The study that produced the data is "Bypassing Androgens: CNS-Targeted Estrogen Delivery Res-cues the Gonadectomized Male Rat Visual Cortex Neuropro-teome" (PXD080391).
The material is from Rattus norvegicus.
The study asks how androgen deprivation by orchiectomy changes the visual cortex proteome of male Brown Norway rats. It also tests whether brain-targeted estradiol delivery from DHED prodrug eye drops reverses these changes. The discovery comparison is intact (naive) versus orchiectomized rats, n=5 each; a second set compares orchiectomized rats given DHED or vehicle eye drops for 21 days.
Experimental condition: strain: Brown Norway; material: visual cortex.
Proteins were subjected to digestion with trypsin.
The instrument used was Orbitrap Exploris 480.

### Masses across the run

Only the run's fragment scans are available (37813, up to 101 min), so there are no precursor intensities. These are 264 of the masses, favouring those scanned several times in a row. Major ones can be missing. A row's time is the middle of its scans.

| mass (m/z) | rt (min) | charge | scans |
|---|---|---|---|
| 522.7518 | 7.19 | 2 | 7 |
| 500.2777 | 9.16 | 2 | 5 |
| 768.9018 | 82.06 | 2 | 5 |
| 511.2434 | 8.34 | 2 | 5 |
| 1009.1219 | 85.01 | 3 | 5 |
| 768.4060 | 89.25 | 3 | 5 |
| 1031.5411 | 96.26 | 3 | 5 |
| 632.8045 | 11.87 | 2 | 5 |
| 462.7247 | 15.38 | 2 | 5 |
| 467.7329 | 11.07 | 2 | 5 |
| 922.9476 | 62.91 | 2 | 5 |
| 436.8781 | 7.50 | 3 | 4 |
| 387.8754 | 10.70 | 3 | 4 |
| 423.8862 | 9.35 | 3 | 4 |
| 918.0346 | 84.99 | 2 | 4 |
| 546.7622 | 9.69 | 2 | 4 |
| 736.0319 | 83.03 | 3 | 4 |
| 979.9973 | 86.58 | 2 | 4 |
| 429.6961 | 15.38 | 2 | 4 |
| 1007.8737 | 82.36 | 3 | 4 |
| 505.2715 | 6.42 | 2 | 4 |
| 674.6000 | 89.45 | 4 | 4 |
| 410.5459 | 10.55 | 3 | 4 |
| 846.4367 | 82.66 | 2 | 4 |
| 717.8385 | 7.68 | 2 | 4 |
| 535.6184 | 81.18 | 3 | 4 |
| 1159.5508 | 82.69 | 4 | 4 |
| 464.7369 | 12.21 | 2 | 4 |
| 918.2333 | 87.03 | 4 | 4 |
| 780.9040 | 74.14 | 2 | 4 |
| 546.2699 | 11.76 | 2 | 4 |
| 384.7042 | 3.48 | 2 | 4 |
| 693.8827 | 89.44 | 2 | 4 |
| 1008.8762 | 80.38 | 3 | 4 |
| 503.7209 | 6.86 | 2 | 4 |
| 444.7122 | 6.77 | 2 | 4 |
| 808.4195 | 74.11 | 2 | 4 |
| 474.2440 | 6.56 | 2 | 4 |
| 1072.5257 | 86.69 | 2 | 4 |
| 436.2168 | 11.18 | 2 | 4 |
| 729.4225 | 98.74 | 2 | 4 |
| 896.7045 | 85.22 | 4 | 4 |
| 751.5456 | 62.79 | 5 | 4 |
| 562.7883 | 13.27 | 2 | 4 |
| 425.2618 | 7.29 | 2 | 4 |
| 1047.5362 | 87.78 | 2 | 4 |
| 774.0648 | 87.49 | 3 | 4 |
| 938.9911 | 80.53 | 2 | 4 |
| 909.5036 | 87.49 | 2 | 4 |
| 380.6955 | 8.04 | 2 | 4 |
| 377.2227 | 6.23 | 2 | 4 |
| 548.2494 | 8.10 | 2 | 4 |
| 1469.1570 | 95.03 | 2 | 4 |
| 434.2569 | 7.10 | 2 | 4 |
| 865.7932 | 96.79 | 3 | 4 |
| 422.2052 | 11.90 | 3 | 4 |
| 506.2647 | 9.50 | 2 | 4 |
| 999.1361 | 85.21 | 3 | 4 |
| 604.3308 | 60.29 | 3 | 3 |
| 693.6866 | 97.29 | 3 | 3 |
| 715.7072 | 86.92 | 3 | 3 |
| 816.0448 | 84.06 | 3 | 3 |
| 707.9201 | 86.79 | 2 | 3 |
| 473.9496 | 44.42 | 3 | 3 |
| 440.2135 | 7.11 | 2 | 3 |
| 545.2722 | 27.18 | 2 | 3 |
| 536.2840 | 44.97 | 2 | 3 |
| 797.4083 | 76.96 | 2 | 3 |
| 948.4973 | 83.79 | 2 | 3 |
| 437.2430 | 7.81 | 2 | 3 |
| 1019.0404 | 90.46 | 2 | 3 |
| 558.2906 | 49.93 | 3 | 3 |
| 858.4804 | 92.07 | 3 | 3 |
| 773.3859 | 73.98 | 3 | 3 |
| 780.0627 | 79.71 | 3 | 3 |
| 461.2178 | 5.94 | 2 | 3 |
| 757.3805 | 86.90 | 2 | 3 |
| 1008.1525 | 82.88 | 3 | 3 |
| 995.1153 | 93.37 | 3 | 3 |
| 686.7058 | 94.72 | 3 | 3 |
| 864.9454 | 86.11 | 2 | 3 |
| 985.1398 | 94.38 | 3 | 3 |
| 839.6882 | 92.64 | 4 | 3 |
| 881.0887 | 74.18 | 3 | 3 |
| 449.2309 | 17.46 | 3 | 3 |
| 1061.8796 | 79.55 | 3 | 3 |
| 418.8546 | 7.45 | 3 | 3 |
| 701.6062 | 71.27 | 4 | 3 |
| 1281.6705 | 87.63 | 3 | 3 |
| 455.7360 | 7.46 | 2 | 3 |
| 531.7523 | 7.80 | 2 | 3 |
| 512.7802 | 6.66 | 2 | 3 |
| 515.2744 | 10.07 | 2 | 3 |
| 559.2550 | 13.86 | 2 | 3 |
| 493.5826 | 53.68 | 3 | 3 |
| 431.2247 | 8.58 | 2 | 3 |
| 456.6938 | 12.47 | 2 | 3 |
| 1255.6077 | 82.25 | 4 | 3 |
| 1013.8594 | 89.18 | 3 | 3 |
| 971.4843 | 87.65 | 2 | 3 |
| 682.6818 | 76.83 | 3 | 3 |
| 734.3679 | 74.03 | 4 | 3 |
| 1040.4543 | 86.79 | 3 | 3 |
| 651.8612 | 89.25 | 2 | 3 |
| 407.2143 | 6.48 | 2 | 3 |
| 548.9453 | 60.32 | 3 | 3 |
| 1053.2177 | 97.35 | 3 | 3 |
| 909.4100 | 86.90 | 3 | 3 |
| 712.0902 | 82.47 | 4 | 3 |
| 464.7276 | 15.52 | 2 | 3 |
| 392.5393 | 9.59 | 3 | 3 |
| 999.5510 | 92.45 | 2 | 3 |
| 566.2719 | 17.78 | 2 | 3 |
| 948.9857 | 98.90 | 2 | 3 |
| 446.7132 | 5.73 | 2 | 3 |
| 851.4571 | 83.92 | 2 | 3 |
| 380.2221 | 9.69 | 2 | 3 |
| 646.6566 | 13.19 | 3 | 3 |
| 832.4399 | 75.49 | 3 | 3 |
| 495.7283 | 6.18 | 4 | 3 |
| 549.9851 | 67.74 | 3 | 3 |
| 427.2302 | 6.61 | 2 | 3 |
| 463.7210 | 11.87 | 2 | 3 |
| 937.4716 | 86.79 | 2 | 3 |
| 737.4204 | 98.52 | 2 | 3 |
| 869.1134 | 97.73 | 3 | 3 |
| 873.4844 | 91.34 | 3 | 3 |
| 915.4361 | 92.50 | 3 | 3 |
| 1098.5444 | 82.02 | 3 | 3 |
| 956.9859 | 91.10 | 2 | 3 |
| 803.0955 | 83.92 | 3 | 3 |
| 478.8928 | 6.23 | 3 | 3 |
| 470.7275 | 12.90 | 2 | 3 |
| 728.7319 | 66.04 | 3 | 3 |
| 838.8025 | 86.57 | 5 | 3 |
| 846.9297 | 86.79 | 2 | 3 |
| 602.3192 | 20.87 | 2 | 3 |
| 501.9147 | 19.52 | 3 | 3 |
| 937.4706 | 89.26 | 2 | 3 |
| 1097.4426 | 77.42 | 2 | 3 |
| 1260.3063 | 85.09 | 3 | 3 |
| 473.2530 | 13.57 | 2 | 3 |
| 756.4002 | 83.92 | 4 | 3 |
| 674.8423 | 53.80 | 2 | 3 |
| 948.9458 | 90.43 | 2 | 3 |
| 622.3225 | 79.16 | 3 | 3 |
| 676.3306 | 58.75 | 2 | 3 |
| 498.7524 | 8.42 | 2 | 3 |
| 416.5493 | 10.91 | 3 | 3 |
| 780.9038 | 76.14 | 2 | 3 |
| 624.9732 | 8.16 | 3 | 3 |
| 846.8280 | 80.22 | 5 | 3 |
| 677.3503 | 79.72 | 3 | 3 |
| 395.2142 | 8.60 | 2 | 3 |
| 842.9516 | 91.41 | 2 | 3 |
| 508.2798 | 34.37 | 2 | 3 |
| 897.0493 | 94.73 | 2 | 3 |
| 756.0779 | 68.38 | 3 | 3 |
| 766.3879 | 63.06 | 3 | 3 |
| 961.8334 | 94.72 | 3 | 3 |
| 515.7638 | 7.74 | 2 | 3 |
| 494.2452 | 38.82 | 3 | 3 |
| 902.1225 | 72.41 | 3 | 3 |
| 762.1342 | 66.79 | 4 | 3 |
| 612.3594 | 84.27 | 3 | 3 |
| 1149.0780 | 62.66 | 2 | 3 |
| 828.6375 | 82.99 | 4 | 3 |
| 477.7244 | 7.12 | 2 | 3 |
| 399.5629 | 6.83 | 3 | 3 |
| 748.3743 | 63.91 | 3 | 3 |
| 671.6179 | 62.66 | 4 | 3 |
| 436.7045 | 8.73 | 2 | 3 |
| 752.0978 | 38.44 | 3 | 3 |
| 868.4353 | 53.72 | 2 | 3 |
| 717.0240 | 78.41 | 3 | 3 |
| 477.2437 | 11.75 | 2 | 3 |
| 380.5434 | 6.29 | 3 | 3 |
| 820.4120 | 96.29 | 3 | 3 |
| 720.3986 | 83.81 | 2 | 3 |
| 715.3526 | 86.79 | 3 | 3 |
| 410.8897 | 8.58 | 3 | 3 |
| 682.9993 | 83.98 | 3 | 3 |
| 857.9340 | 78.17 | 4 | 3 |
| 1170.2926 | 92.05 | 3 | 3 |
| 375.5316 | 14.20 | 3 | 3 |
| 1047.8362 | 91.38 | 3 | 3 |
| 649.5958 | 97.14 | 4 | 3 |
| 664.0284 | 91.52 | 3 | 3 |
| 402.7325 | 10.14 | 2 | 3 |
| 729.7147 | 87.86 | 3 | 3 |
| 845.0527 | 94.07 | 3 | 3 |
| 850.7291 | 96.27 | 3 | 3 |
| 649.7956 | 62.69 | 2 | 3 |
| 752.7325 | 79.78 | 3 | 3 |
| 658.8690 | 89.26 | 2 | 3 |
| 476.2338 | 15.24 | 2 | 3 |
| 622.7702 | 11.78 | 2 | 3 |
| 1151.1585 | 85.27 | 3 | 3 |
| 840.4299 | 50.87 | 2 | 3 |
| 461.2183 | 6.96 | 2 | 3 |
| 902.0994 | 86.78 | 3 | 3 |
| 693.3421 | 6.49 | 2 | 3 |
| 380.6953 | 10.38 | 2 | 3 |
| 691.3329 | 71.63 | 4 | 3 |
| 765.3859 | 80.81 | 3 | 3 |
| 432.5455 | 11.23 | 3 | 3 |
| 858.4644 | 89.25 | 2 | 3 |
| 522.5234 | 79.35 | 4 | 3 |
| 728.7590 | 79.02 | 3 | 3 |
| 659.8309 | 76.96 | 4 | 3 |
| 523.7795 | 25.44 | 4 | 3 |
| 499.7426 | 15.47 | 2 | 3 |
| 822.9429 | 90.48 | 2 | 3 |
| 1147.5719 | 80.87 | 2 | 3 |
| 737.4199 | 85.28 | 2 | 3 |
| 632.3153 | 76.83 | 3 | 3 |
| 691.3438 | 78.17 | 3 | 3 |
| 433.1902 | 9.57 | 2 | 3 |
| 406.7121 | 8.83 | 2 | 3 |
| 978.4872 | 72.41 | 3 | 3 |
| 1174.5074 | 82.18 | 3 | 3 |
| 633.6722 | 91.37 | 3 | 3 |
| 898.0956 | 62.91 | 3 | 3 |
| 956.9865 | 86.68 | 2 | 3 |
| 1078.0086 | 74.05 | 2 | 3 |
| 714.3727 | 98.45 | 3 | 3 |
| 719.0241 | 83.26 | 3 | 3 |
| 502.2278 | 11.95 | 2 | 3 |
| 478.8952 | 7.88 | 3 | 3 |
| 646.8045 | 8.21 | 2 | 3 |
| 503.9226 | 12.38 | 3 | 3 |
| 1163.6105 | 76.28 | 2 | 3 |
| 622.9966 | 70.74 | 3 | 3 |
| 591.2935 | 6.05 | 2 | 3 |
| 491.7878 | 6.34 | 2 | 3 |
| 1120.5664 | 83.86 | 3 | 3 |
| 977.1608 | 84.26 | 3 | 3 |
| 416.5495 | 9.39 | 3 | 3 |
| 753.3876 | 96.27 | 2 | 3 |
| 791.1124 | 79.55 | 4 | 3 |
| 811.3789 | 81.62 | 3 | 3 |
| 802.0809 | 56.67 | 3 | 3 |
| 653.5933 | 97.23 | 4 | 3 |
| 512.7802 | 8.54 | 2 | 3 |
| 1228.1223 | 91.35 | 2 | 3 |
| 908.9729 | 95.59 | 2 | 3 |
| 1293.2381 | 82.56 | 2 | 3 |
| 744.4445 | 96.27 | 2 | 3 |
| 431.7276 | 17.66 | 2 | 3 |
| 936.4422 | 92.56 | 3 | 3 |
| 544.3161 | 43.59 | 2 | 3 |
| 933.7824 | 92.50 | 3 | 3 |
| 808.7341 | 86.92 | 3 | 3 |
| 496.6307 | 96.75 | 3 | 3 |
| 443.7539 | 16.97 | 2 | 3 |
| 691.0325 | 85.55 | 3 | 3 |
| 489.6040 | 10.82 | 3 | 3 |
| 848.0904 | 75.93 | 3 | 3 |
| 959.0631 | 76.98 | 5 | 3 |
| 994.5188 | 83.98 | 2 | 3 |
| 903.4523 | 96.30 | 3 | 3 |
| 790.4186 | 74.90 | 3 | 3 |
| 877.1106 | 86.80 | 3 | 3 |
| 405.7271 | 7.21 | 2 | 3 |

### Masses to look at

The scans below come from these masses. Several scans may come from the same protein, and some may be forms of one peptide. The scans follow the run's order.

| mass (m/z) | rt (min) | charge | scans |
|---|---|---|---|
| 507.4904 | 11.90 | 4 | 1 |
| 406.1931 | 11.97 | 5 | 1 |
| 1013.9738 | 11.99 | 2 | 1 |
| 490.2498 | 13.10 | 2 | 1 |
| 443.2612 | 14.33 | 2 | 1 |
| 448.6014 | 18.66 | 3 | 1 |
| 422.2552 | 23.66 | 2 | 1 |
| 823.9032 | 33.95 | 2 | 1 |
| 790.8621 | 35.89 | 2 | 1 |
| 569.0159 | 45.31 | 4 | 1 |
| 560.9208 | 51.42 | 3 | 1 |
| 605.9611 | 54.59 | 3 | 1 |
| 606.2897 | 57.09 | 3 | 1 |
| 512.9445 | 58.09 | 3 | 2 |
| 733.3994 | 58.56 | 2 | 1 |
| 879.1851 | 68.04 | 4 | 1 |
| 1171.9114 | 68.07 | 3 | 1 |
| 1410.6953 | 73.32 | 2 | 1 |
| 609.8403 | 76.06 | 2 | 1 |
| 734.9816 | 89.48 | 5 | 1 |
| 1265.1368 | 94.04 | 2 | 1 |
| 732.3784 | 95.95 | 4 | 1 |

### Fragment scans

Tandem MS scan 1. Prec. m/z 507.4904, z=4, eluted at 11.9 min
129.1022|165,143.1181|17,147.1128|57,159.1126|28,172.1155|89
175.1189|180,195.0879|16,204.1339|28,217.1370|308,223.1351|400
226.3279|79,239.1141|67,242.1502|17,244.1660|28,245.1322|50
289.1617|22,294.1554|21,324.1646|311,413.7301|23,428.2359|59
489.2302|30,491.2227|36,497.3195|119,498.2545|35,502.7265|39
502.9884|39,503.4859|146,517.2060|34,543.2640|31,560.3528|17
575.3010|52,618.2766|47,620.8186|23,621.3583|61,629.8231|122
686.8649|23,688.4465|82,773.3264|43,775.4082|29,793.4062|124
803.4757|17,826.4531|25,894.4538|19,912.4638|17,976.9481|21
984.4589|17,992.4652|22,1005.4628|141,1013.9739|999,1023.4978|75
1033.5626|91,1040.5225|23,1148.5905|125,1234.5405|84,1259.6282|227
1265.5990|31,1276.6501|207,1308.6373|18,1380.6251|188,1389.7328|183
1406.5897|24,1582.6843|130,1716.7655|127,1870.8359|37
Suggested sequence: GPRPGRGDTEQNDSDNRR, probability 99%
Source protein: G3BP stress granule assembly factor 2 (G3bp2, A0ABK0L449)
Interpreted peaks: 175.12 y1+ +R | 223.14 y3++ +NR | 324.16 y5++ +SD | 502.73 y8++ +QND | 1234.54 y10+ +TE | 1406.59 y12+ +GD | 1716.77 y15+ +PGR | 621.36 b6+ | 793.41 b8+ +GD | 894.45 b9+ +T | 1023.50 b10+ +E | 1265.60 b12+ +QN | 1380.63 b13+ +D | 1582.68 b15+ +SD | 618.28 b17+++ +NR | 428.24 y3-NH3+ | 543.26 y4-NH3+ | 976.95 y17-NH3++ | 294.16 b3-NH3+ | 502.99 p-H2O++++ | 1013.97 p++

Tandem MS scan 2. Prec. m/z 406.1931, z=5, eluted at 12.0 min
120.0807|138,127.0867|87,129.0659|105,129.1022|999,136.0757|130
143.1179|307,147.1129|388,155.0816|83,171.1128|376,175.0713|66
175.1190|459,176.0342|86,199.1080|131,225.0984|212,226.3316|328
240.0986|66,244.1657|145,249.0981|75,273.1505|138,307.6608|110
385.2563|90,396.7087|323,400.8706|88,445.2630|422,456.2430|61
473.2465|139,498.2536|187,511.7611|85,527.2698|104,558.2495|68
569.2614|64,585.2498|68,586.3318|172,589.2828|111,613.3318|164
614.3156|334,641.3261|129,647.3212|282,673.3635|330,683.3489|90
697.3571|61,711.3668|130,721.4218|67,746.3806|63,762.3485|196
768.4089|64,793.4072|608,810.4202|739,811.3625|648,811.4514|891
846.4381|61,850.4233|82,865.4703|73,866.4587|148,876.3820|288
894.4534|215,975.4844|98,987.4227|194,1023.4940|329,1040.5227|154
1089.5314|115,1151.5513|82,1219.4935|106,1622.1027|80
The same neutral mass as scan 1, in a different charge state and at about the same time. Shared peaks include scan 1's b8+, b9+, b10+ and y1+.
Suggested sequence: GPRPGRGDTEQNDSDNRR, probability 99%
Source protein: G3BP stress granule assembly factor 2 (G3bp2, A0ABK0L449)
Interpreted peaks: 175.12 y1+ +R | 445.26 y3+ +NR | 647.32 y5+ +SD | 762.35 y6+ +D | 155.08 b2+ +GP | 793.41 b8+ | 894.45 b9+ +T | 1023.49 b10+ +E | 1151.55 b11+ +Q | 987.42 y8-NH3+ | 558.25 y9-H2O++ | 127.09 a2+ | 866.46 a9+

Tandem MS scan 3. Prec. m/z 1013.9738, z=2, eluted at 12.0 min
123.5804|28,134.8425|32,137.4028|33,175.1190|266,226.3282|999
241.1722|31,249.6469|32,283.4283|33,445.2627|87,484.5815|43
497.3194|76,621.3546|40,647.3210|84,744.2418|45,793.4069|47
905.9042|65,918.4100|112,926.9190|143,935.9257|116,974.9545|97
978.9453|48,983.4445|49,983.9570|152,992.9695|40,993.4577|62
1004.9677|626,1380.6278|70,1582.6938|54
Same neutral mass as scan 1, in a different charge state and at about the same time. Shared peaks include that scan's b6+, b8+, b13+, b15+ and y1+.
Suggested sequence: GPRPGRGDTEQNDSDNRR, probability 90%
Source protein: G3BP stress granule assembly factor 2 (G3bp2, A0ABK0L449)
Interpreted peaks: 175.12 y1+ +R | 445.26 y3+ +NR | 647.32 y5+ +SD | 621.35 b6+ | 793.41 b8+ +GD | 1380.63 b13+ | 1582.69 b15+ +SD | 926.92 b17++ +NR | 918.41 b17-NH3++ | 1004.97 p-H2O++

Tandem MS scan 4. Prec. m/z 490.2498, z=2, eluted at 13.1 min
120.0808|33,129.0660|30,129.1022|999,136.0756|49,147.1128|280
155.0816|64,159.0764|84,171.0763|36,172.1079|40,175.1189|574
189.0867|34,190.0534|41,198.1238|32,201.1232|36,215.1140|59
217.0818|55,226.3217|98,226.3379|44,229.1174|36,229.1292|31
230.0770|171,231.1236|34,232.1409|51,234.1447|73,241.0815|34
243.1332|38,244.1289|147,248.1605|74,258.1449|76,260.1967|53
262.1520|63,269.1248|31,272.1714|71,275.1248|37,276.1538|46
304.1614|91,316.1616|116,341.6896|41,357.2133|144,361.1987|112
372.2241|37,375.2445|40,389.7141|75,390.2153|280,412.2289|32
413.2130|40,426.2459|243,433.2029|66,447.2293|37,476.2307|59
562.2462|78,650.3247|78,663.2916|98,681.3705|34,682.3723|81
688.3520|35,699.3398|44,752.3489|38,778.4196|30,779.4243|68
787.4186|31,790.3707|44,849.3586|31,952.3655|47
Suggested sequence: not identified

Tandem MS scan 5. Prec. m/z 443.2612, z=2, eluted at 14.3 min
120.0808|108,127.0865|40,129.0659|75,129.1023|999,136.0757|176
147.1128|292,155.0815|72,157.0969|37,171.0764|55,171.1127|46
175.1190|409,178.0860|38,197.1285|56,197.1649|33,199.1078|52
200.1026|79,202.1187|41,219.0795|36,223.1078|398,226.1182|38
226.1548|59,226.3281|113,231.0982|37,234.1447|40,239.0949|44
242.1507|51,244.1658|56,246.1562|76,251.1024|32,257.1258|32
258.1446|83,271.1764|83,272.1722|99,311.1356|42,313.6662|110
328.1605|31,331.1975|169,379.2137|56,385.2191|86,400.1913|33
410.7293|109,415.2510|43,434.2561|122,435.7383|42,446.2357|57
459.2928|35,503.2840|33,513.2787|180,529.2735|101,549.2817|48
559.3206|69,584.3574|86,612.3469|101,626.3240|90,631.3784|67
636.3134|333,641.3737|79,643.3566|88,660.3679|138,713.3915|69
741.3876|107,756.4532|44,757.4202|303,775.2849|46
Suggested sequence: KPTIAEAR, probability 99%
Source protein: Centrosomal protein 170B (Cep170b, D4A1G8)
Interpreted peaks: 175.12 y1+ +R | 246.16 y2+ +A | 446.24 y4+ +AE | 559.32 y5+ +I | 660.37 y6+ +T | 757.42 y7+ +P | 379.21 y7++ | 226.15 b2+ +KP | 434.26 p-H2O++

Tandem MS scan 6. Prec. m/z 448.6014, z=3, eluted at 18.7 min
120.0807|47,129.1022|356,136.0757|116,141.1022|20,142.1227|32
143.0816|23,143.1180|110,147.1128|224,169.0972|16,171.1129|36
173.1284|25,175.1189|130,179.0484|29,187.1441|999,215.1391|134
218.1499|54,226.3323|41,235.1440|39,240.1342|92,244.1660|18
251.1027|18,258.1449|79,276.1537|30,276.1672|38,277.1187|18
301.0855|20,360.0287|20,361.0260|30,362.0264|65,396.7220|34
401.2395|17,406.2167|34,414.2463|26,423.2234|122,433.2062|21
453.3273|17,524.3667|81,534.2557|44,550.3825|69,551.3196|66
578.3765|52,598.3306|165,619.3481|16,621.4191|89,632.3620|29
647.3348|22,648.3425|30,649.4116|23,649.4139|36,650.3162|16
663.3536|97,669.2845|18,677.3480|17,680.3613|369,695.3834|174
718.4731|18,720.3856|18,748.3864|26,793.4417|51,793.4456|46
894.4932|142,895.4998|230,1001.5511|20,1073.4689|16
Suggested sequence: RKPVAPPPSPAAR, probability 90%
Source protein: Centrosomal protein 170B (Cep170b, D4A1G8)
Interpreted peaks: 175.12 y1+ +R | 414.25 y4+ +PAA | 598.33 y6+ +PS | 695.38 y7+ +P | 396.72 y8++ +P | 649.41 b6+ | 621.42 a6+

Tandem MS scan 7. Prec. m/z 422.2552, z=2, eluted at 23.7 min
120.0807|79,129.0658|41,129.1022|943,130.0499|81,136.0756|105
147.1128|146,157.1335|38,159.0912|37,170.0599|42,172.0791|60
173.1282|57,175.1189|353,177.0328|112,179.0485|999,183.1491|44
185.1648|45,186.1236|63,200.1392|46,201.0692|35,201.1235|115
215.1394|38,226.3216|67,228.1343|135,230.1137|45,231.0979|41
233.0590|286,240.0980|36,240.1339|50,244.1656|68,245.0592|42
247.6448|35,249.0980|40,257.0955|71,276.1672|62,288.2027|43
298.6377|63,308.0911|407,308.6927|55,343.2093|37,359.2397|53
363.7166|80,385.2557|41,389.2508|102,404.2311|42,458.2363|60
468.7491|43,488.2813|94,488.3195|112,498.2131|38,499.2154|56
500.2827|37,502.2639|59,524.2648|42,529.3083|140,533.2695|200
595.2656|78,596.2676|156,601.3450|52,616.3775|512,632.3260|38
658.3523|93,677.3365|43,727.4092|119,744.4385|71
Suggested sequence: VQQVLTR, probability 99%
Source protein: Centrosomal protein 170B (Cep170b, D4A1G8)
Interpreted peaks: 175.12 y1+ +R | 276.17 y2+ +T | 389.25 y3+ +L | 488.32 y4+ +V | 616.38 y5+ +Q | 308.69 y5++ | 744.44 y6+ +Q | 228.13 b2+ +VQ | 727.41 y6-NH3+ | 363.72 y6-H2O++ | 200.14 a2+

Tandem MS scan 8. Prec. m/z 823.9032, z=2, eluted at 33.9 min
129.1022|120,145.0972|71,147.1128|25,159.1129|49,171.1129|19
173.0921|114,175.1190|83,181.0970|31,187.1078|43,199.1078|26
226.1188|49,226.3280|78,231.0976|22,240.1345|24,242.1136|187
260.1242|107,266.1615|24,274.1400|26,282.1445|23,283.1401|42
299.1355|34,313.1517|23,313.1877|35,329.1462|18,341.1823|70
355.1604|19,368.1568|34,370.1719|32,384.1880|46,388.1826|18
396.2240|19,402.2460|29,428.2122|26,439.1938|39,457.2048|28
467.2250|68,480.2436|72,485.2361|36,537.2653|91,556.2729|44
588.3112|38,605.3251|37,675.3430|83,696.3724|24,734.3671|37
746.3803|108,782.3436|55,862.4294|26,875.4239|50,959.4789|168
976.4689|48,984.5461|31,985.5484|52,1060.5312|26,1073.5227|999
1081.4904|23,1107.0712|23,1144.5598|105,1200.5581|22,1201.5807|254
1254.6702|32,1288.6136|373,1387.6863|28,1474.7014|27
Suggested sequence: TASVSGAPTEASGEQVR, probability 99%
Source protein: Centrosomal protein 170B (Cep170b, D4A1G8)
Interpreted peaks: 175.12 y1+ +R | 402.25 y3+ +QV | 588.31 y5+ +GE | 675.34 y6+ +S | 746.38 y7+ +A | 875.42 y8+ +E | 976.47 y9+ +T | 1073.52 y10+ +P | 537.27 y10++ | 1144.56 y11+ +A | 1201.58 y12+ +G | 1288.61 y13+ +S | 1387.69 y14+ +V | 1474.70 y15+ +S | 173.09 b2+ +TA | 260.12 b3+ +S | 242.11 b3-H2O+ | 341.18 b4-H2O+ | 428.21 b5-H2O+ | 485.24 b6-H2O+ | 556.27 b7-H2O+ | 145.10 a2+ | 159.11 int SV-CO | 171.11 int PT-CO | 181.10 int PT-H2O | 187.11 int SV | 199.11 int PT | 226.12 int GAP | 231.10 int TE | 274.14 int SVS | 313.15 int SGAP

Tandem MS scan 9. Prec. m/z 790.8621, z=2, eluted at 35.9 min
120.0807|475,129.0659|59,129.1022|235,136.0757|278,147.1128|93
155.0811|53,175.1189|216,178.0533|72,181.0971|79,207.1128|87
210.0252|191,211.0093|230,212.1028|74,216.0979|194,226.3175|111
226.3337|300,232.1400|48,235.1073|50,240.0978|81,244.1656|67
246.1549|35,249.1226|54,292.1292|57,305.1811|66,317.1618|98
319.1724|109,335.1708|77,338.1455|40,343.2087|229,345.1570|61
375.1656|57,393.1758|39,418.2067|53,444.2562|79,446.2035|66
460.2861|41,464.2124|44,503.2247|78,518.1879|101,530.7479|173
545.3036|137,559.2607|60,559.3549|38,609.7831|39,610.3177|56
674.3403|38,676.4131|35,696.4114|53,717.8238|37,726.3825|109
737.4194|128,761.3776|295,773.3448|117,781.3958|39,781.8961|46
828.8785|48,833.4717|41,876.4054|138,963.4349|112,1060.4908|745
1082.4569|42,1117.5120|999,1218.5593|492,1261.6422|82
Suggested sequence: AGSFTGPSDSETTPAR, probability 99%
Source protein: Centrosomal protein 170B (Cep170b, D4A1G8)
Interpreted peaks: 175.12 y1+ +R | 246.15 y2+ +A | 343.21 y3+ +P | 444.26 y4+ +T | 545.30 y5+ +T | 674.34 y6+ +E | 761.38 y7+ +S | 876.41 y8+ +D | 963.43 y9+ +S | 1060.49 y10+ +P | 530.75 y10++ | 1117.51 y11+ +G | 559.26 y11++ | 1218.56 y12+ +T | 609.78 y12++ | 129.07 b2+ +AG | 216.10 b3+ +S | 464.21 b5+ +FT | 717.82 y14-H2O++ | 345.16 b4-H2O+ | 446.20 b5-H2O+ | 503.22 b6-H2O+ | 155.08 int GP | 207.11 int SF-CO | 235.11 int SF | 249.12 int FT | 292.13 int GSF | 393.18 int GSFT | 120.08 F immonium

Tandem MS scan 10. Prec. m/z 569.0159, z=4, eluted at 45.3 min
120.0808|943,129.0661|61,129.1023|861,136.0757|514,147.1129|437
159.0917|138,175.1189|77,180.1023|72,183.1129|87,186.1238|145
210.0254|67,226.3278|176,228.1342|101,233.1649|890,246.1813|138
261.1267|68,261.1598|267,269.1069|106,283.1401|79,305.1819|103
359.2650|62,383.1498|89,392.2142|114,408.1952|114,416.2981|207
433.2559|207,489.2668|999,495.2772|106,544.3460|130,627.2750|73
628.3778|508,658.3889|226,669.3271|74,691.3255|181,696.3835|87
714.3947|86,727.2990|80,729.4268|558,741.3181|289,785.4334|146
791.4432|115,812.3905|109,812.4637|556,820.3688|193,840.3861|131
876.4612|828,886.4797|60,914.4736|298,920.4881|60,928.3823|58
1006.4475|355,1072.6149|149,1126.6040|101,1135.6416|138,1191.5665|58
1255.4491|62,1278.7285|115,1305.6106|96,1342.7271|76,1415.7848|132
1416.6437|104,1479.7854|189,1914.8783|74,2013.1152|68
Suggested sequence: LNMHMNVQNGKWESDPSGTK, probability 99%
Source protein: Amyloid-beta precursor protein (App, P08592)
Interpreted peaks: 147.11 y1+ +K | 305.18 y3+ +GT | 392.21 y4+ +S | 489.27 y5+ +P | 691.33 y7+ +SD | 820.37 y8+ +E | 1006.45 y9+ +W | 1191.57 y11+ +GK | 1305.61 y12+ +N | 1914.88 y17+ | 228.13 b2+ +LN | 627.28 b5+ +MHM | 741.32 b6+ +N | 840.39 b7+ +V | 129.10 y1-H2O+ | 1416.64 y13-NH3+ | 812.39 a7+ | 383.15 int NMH | 159.09 W immonium
Apparently also in the isolation window: RLYPPSAEYPDLRK/3 at m/z 568.97, with 416.30 y3+ | 433.26 b3+ | 628.38 y5+ | 714.39 b6+ | 785.43 b7+ | 791.44 y6+ | 914.47 b8+ | 920.49 y7+

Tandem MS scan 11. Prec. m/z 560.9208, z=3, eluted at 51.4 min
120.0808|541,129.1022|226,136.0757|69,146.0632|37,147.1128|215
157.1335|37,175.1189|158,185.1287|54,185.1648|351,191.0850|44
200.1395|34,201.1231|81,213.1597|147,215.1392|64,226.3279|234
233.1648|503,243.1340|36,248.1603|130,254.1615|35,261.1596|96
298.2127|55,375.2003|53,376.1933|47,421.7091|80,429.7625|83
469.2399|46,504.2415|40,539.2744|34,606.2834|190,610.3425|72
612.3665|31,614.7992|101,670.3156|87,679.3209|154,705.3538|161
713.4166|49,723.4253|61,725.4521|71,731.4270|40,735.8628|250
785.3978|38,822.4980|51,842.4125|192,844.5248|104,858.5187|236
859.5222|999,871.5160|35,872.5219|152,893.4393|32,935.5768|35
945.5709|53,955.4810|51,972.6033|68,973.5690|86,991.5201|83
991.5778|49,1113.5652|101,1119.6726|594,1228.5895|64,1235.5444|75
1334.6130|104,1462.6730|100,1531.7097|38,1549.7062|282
Suggested sequence: MSQVMREWEEAER, probability 90%
Source protein: Amyloid-beta precursor protein (App, P08592)
Interpreted peaks: 175.12 y1+ +R | 375.20 y3+ +AE | 504.24 y4+ +E | 1235.54 y9+ | 1334.61 y10+ +V | 1462.67 y11+ +Q | 1549.71 y12+ +S | 191.09 a2+

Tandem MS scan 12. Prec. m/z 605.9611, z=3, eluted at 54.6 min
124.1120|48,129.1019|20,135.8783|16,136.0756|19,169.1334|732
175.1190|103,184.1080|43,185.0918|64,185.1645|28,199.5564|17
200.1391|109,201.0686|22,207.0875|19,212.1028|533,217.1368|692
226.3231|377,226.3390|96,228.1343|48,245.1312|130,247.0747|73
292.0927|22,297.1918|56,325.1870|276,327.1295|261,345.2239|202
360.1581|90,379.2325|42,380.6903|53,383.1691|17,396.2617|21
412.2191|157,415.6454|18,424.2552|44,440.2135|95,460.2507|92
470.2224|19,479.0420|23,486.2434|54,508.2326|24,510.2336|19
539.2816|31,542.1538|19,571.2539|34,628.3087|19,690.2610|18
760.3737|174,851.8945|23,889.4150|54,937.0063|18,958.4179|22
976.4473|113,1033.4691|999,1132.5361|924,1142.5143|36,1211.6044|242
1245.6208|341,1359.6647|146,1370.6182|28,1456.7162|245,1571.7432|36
Suggested sequence: IMDPNIVGSEHYDVAR, probability 99%
Source protein: ATP synthase F(1) complex catalytic subunit beta, mitochondrial (Atp5f1b, P10719)
Interpreted peaks: 175.12 y1+ +R | 345.22 y3+ +VA | 460.25 y4+ +D | 760.37 y6+ +HY | 380.69 y6++ | 889.42 y7+ +E | 976.45 y8+ +S | 1033.47 y9+ +G | 1132.54 y10+ +V | 1245.62 y11+ +I | 1359.66 y12+ +N | 1456.72 y13+ +P | 486.24 y13+++ | 1571.74 y14+ +D | 851.89 y15++ +M | 245.13 b2+ +IM | 360.16 b3+ +D | 571.25 b5+ +PN | 508.23 y9-H2O++ | 217.14 a2+ | 184.11 int PN-CO | 200.14 int NI-CO | 212.10 int PN | 228.13 int NI | 247.07 int MD | 325.19 int PNI | 327.13 int DPN | 424.26 int PNIV | 440.21 int DPNI | 136.08 Y immonium

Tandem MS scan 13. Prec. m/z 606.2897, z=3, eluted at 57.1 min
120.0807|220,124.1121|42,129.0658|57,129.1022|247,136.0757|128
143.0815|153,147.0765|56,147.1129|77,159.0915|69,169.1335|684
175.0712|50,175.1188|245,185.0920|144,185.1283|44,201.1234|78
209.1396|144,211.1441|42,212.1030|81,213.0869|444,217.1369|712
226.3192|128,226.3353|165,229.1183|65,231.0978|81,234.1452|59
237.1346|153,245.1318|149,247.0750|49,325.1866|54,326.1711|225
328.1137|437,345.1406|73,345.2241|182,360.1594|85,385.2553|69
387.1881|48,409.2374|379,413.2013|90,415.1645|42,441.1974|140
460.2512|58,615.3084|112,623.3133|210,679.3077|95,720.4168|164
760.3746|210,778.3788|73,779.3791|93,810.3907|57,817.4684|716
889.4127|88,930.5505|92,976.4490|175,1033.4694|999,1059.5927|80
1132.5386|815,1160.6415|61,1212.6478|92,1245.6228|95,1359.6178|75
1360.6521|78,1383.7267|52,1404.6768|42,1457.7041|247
Compared with scan 12, this peptide measures about 0.99 Da heavier. Recurring here: that scan's y3+, y4+, y6+, y7+, y8+, y9+, y10+ and y11+. Moved by the same mass: scan 12's y12+ to 1360.65, y13+ to 1457.70.
Suggested sequence: IMDPN[Deamidated]IVGSEHYDVAR, probability 98%
Source protein: ATP synthase F(1) complex catalytic subunit beta, mitochondrial (Atp5f1b, P10719)
Interpreted peaks: 175.12 y1+ +R | 345.22 y3+ +VA | 460.25 y4+ +D | 623.31 y5+ +Y | 760.37 y6+ +H | 889.41 y7+ +E | 976.45 y8+ +S | 1033.47 y9+ +G | 1132.54 y10+ +V | 1245.62 y11+ +I | 1360.65 y12+ +N[Deamidated] | 1457.70 y13+ +P | 245.13 b2+ +IM | 360.16 b3+ +D | 679.31 b12++ | 217.14 a2+ | 185.09 int DP-CO | 201.12 int N[Deamidated]I-CO | 213.09 int DP | 229.12 int N[Deamidated]I | 247.08 int MD | 326.17 int PN[Deamidated]I | 328.11 int DPN[Deamidated] | 441.20 int DPN[Deamidated]I | 136.08 Y immonium

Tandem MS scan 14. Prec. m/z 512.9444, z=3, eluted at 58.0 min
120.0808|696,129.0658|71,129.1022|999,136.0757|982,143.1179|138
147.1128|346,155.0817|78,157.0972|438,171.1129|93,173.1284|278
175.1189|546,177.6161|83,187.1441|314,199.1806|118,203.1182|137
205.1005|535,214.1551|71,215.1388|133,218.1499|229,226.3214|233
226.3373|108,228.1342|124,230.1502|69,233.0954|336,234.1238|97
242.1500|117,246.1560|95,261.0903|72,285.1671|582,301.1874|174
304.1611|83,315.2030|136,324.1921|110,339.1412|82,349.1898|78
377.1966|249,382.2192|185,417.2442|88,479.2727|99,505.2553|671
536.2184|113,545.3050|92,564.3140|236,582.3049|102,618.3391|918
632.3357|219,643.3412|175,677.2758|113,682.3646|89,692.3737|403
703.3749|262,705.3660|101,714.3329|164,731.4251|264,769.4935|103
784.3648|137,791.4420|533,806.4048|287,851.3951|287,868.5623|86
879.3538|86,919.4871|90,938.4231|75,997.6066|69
Suggested sequence: TKAVENYLIQMAR, probability 99%
Source protein: Programmed cell death protein 5 (Pdcd5, M0RAY1)
Interpreted peaks: 175.12 y1+ +R | 246.16 y2+ +A | 377.20 y3+ +M | 505.26 y4+ +Q | 618.34 y5+ +I | 731.43 y6+ +L | 230.15 b2+ +TK | 301.19 b3+ +A | 643.34 b6+ +VEN | 806.40 b7+ +Y | 919.49 b8+ +L | 136.08 Y immonium
Apparently also in the isolation window: RQPPPETIMEVNLLKGPK/4 at m/z 512.54, with 147.11 y1+ | 285.17 b2+ | 382.22 b3+ | 479.27 b4+ | 705.37 b6+ | 769.49 y7+ | 868.56 y8+ | 997.61 y9+

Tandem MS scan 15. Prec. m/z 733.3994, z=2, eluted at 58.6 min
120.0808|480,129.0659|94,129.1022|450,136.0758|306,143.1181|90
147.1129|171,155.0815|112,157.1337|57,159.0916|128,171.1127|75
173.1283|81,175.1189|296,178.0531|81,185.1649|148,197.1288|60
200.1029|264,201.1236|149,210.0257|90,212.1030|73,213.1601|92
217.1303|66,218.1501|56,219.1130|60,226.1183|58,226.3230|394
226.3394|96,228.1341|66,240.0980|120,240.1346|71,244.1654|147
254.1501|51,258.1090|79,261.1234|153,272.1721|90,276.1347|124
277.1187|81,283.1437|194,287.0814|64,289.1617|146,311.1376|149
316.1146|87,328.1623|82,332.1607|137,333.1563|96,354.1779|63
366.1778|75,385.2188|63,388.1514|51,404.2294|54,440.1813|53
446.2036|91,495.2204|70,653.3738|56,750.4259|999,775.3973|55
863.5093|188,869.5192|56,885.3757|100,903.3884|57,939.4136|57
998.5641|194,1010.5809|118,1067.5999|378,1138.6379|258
Suggested sequence: GAAQAGFLPGPAGVPR, probability 99%
Source protein: Exocyst complex component 8 (Exoc8, O54924)
Interpreted peaks: 175.12 y1+ +R | 272.17 y2+ +P | 653.37 y7+ | 750.43 y8+ +P | 863.51 y9+ +L | 1010.58 y10+ +F | 1067.60 y11+ +G | 1138.64 y12+ +A | 129.07 b2+ +GA | 200.10 b3+ +A | 328.16 b4+ +Q | 311.14 b4-NH3+ | 226.12 int GPA | 228.13 int AGV | 254.15 int GVP | 276.13 int AGF | 120.08 F immonium

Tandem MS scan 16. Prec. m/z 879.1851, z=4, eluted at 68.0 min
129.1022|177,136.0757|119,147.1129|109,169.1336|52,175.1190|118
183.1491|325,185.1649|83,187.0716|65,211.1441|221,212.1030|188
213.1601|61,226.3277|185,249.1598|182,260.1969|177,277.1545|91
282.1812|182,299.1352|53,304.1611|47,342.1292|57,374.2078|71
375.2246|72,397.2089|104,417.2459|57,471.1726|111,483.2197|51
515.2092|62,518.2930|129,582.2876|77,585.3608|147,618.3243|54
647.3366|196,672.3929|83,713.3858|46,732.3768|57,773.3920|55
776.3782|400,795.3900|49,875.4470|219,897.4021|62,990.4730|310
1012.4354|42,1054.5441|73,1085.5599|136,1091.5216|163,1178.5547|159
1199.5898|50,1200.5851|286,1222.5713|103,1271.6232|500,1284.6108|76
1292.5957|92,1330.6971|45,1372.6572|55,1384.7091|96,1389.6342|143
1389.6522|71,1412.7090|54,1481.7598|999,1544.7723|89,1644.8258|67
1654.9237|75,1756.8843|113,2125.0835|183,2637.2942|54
Suggested sequence: EGLNSVIKPTQYKPVPDEEPNSTDVEETLER, probability 99%
Source protein: Tropomodulin 1 (Tmod1, A6IJA9)
Interpreted peaks: 175.12 y1+ +R | 304.16 y2+ +E | 417.25 y3+ +L | 518.29 y4+ +T | 647.34 y5+ +E | 776.38 y6+ +E | 875.45 y7+ +V | 990.47 y8+ +D | 1091.52 y9+ +T | 1178.55 y10+ +S | 1292.60 y11+ +N | 1389.65 y12+ +P | 187.07 b2+ +EG | 713.39 b7+ | 1330.70 b12+ | 1654.92 b15+ +KPV | 2125.08 b19+ | 483.22 b5-H2O+ | 582.29 b6-H2O+ | 299.14 int PNS | 342.13 int PDE | 471.17 int PDEE | 515.21 int PNSTD | 618.32 int PTQYK | 136.08 Y immonium

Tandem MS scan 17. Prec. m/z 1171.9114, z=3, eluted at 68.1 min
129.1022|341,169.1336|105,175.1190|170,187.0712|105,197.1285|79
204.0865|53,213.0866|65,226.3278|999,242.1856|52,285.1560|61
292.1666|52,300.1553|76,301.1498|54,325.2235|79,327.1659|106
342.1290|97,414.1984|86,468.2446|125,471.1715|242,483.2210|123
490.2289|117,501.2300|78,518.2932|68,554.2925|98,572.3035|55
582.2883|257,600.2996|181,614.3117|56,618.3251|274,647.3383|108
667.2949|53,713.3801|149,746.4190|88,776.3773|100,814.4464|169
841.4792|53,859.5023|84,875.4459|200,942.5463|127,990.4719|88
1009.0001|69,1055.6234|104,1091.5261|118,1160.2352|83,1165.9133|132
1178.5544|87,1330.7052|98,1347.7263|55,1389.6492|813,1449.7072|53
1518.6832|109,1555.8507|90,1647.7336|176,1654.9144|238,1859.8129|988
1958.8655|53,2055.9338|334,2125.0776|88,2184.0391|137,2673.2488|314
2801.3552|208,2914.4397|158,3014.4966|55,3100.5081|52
Same neutral mass as scan 16, at another charge and at about the same time. Shared peaks include scan 16's y4+, y5+, y6+, y7+, y8+, y9+, y10+ and y12+.
Suggested sequence: EGLNSVIKPTQYKPVPDEEPNSTDVEETLER, probability 99%
Source protein: Tropomodulin 1 (Tmod1, A6IJA9)
Interpreted peaks: 175.12 y1+ +R | 518.29 y4+ +TLE | 647.34 y5+ +E | 776.38 y6+ +E | 875.45 y7+ +V | 990.47 y8+ +D | 1091.53 y9+ +T | 1178.55 y10+ +S | 1389.65 y12+ +PN | 1518.68 y13+ +E | 1647.73 y14+ +E | 1859.81 y16+ +PD | 1958.87 y17+ +V | 2055.93 y18+ +P | 2184.04 y19+ +K | 2673.25 y23+ | 2801.36 y24+ +K | 2914.44 y25+ +I | 3100.51 y27+ +SV | 187.07 b2+ +EG | 300.16 b3+ +L | 414.20 b4+ +N | 501.23 b5+ +S | 600.30 b6+ +V | 713.38 b7+ +I | 841.48 b8+ +K | 1330.71 b12+ | 1555.85 b14+ +KP | 1654.91 b15+ +V | 2125.08 b19+ | 483.22 b5-H2O+ | 582.29 b6-H2O+ | 572.30 a6+ | 1165.91 p-H2O+++ | 169.13 int PV-CO | 197.13 int PV | 213.09 int PD | 242.19 int IK | 285.16 int GLN | 292.17 int YK | 301.15 int NSV | 325.22 int KPV | 327.17 int PTQ | 342.13 int PDE | 471.17 int PDEE | 490.23 int PTQY | 618.33 int PTQYK | 667.29 int PVPDEE

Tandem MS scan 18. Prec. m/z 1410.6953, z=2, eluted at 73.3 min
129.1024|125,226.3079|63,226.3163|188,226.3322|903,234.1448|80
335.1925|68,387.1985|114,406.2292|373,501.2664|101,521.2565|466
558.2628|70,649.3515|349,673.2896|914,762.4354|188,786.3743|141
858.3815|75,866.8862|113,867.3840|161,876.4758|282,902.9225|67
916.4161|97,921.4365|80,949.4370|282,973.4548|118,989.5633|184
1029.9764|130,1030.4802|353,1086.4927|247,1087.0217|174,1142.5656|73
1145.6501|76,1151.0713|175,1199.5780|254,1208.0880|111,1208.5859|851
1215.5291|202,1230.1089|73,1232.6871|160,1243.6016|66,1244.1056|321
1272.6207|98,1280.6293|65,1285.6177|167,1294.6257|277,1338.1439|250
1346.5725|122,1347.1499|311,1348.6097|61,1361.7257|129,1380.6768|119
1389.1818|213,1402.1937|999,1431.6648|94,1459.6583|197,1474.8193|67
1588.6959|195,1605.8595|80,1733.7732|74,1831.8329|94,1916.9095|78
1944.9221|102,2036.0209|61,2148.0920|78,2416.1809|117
Suggested sequence: TREGNDLYHEMIESGVINLKDATSK, probability 99%
Source protein: ATP synthase F(1) complex catalytic subunit beta, mitochondrial (Atp5f1b, P10719)
Interpreted peaks: 234.14 y2+ +SK | 335.19 y3+ +T | 406.23 y4+ +A | 521.26 y5+ +D | 649.35 y6+ +K | 762.44 y7+ +L | 876.48 y8+ +N | 989.56 y9+ +I | 1145.65 y11+ +GV | 1232.69 y12+ +S | 1361.73 y13+ +E | 1474.82 y14+ +I | 1605.86 y15+ +M | 2148.09 y19+ | 387.20 b3+ +TRE | 558.26 b5+ +GN | 673.29 b6+ +D | 786.37 b7+ +L | 949.44 b8+ +Y | 1086.49 b9+ +H | 1215.53 b10+ +E | 1346.57 b11+ +M | 1459.66 b12+ +I | 1588.70 b13+ +E | 866.89 b15++ +SG | 1831.83 b16+ +V | 916.42 b16++ | 1944.92 b17+ +I | 1029.98 b18++ +N | 1208.09 b21++ +LKD | 1243.60 b22++ +A | 129.10 y1-H2O+ | 2416.18 y22-H2O+ | 1208.59 y22-H2O++ | 1199.58 b21-NH3++ | 1285.62 b23-NH3++ | 921.44 a8+ | 1431.66 a12+ | 1916.91 a17+ | 1402.19 p-NH3++ | 867.38 b15++ iso1

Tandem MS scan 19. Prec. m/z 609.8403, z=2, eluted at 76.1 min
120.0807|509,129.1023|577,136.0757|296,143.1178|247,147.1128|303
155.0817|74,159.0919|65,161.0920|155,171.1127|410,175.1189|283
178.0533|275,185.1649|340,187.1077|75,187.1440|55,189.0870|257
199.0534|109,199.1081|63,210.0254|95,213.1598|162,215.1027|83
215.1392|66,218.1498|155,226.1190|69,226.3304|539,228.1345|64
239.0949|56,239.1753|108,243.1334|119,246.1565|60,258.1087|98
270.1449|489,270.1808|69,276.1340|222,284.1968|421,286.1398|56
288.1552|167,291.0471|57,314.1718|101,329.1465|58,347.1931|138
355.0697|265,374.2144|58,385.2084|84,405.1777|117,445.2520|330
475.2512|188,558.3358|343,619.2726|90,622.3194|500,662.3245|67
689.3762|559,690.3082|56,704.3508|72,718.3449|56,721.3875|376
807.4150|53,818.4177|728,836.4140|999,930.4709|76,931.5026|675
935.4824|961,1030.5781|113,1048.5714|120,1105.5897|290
Suggested sequence: LGIVDVFQEAK, probability 99%
Source protein: Serpin family B member 9 (Serpinb9, A0A8I6A0T8)
Interpreted peaks: 147.11 y1+ +K | 218.15 y2+ +A | 347.19 y3+ +E | 475.25 y4+ +Q | 622.32 y5+ +F | 721.39 y6+ +V | 836.41 y7+ +D | 935.48 y8+ +V | 1048.57 y9+ +I | 1105.59 y10+ +G | 171.11 b2+ +LG | 284.20 b3+ +I | 129.10 y1-H2O+ | 143.12 a2+ | 185.16 int IV-CO | 187.11 int VD-CO | 213.16 int IV | 215.10 int VD | 258.11 int QE | 270.18 int GIV | 276.13 int FQ | 314.17 int VDV | 329.15 int QEA | 385.21 int GIVD | 405.18 int FQE | 120.08 F immonium

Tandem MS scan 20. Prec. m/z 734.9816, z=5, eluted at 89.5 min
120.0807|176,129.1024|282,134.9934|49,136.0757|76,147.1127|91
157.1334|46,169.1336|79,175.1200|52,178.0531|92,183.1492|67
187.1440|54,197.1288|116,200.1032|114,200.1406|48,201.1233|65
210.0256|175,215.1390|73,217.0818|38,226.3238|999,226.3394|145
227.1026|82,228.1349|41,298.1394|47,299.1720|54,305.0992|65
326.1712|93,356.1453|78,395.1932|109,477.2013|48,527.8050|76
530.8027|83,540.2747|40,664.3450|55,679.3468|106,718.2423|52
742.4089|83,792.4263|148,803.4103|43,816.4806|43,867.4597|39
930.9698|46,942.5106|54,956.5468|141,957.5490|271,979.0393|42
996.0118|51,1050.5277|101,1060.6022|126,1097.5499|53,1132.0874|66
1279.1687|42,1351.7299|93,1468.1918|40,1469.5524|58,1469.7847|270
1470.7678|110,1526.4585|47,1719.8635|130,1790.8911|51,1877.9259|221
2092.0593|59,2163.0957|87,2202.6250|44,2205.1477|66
Suggested sequence: not identified

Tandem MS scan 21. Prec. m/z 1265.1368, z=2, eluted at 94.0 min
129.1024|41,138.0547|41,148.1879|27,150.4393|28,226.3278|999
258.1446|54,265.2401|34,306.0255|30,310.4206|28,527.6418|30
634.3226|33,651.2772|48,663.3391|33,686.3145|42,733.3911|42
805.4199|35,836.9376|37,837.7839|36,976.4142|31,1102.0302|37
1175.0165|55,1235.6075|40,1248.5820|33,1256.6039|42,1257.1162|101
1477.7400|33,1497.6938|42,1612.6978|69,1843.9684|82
Suggested sequence: IDNQSQPLGNKVEMEIVNMLEK, probability 60% or something else, probability 40%
Source protein: Tropomodulin 1 (Tmod1, A6IJA9), if the peptide is right
Interpreted peaks: 634.32 y5+ | 733.39 y6+ +V | 1235.61 y10+ | 1843.97 y16+ | 686.31 b6+ | 129.10 y1-H2O+ | 258.14 y2-H2O+

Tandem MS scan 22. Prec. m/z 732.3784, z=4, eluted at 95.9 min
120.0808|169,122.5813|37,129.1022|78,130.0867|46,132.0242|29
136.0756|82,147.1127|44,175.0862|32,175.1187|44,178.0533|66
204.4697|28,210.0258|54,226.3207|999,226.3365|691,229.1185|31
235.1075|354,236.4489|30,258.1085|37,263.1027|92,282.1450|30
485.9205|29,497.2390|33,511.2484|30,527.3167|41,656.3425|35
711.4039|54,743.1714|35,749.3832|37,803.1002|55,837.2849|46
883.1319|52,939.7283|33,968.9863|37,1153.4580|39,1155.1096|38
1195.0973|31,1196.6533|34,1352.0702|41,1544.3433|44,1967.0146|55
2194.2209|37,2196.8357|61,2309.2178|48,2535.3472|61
Suggested sequence: DFEGAVDLLDKLNHYLEDKPSPPSVK, probability 90%
Source protein: Exocyst complex component 8 (Exoc8, O54924)
Interpreted peaks: 147.11 y1+ +K | 527.32 y5+ | 711.40 y7+ +PS | 1196.65 y11+ | 1967.01 y17+ | 656.34 y17+++ | 803.10 y21+++ | 2535.35 y23+ +GA | 263.10 b2+ +DF | 129.10 y1-H2O+ | 130.09 y1-NH3+ | 235.11 a2+ | 258.11 int EGA | 282.15 int PSP | 120.08 F immonium | 136.08 Y immonium

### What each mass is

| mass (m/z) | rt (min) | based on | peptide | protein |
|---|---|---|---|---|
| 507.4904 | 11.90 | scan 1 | GPRPGRGDTEQNDSDNRR | G3bp2 |
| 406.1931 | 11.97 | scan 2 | GPRPGRGDTEQNDSDNRR | G3bp2 |
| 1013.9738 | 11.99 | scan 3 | GPRPGRGDTEQNDSDNRR | G3bp2 |
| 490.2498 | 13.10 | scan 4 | unlabelled | - |
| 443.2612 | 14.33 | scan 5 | KPTIAEAR | Cep170b |
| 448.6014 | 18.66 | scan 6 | RKPVAPPPSPAAR | Cep170b |
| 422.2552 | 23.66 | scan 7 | VQQVLTR | Cep170b |
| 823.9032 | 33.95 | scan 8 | TASVSGAPTEASGEQVR | Cep170b |
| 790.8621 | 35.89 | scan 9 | AGSFTGPSDSETTPAR | Cep170b |
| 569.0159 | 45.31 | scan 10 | LNMHMNVQNGKWESDPSGTK | App |
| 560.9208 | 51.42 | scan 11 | MSQVMREWEEAER | App |
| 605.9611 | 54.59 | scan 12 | IMDPNIVGSEHYDVAR | Atp5f1b |
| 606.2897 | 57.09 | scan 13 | IMDPN[Deamidated]IVGSEHYDVAR | Atp5f1b |
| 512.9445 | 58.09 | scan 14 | TKAVENYLIQMAR | Pdcd5 |
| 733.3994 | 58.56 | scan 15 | GAAQAGFLPGPAGVPR | Exoc8 |
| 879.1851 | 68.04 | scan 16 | EGLNSVIKPTQYKPVPDEEPNSTDVEETLER | Tmod1 |
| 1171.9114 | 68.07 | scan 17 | EGLNSVIKPTQYKPVPDEEPNSTDVEETLER | Tmod1 |
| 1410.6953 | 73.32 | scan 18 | TREGNDLYHEMIESGVINLKDATSK | Atp5f1b |
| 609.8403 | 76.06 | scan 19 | LGIVDVFQEAK | Serpinb9 |
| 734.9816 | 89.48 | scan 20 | unlabelled | - |
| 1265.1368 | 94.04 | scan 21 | IDNQSQPLGNKVEMEIVNMLEK (uncertain) | Tmod1, if the peptide is right |
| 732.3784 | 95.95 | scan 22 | DFEGAVDLLDKLNHYLEDKPSPPSVK | Exoc8 |

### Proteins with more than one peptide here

- Scans 5, 6, 7, 8 and 9: 5 peptides of Centrosomal protein 170B (Cep170b, D4A1G8). These scans cover residues 369-385, 1067-1079, 1092-1098, 1164-1179 and 1195-1202 of its 1575 residues.
- Scans 10 and 11: 2 peptides of Amyloid-beta precursor protein (App, P08592). These scans cover residues 41-60 and 406-418 of its 770 residues.
- Scans 12, 13 and 18: 2 peptides of ATP synthase F(1) complex catalytic subunit beta, mitochondrial (Atp5f1b, P10719). These scans cover residues 240-264 and 407-422 of its 529 residues.
- Scans 15 and 22: 2 peptides of Exocyst complex component 8 (Exoc8, O54924). These scans cover residues 124-139 and 343-368 of its 716 residues.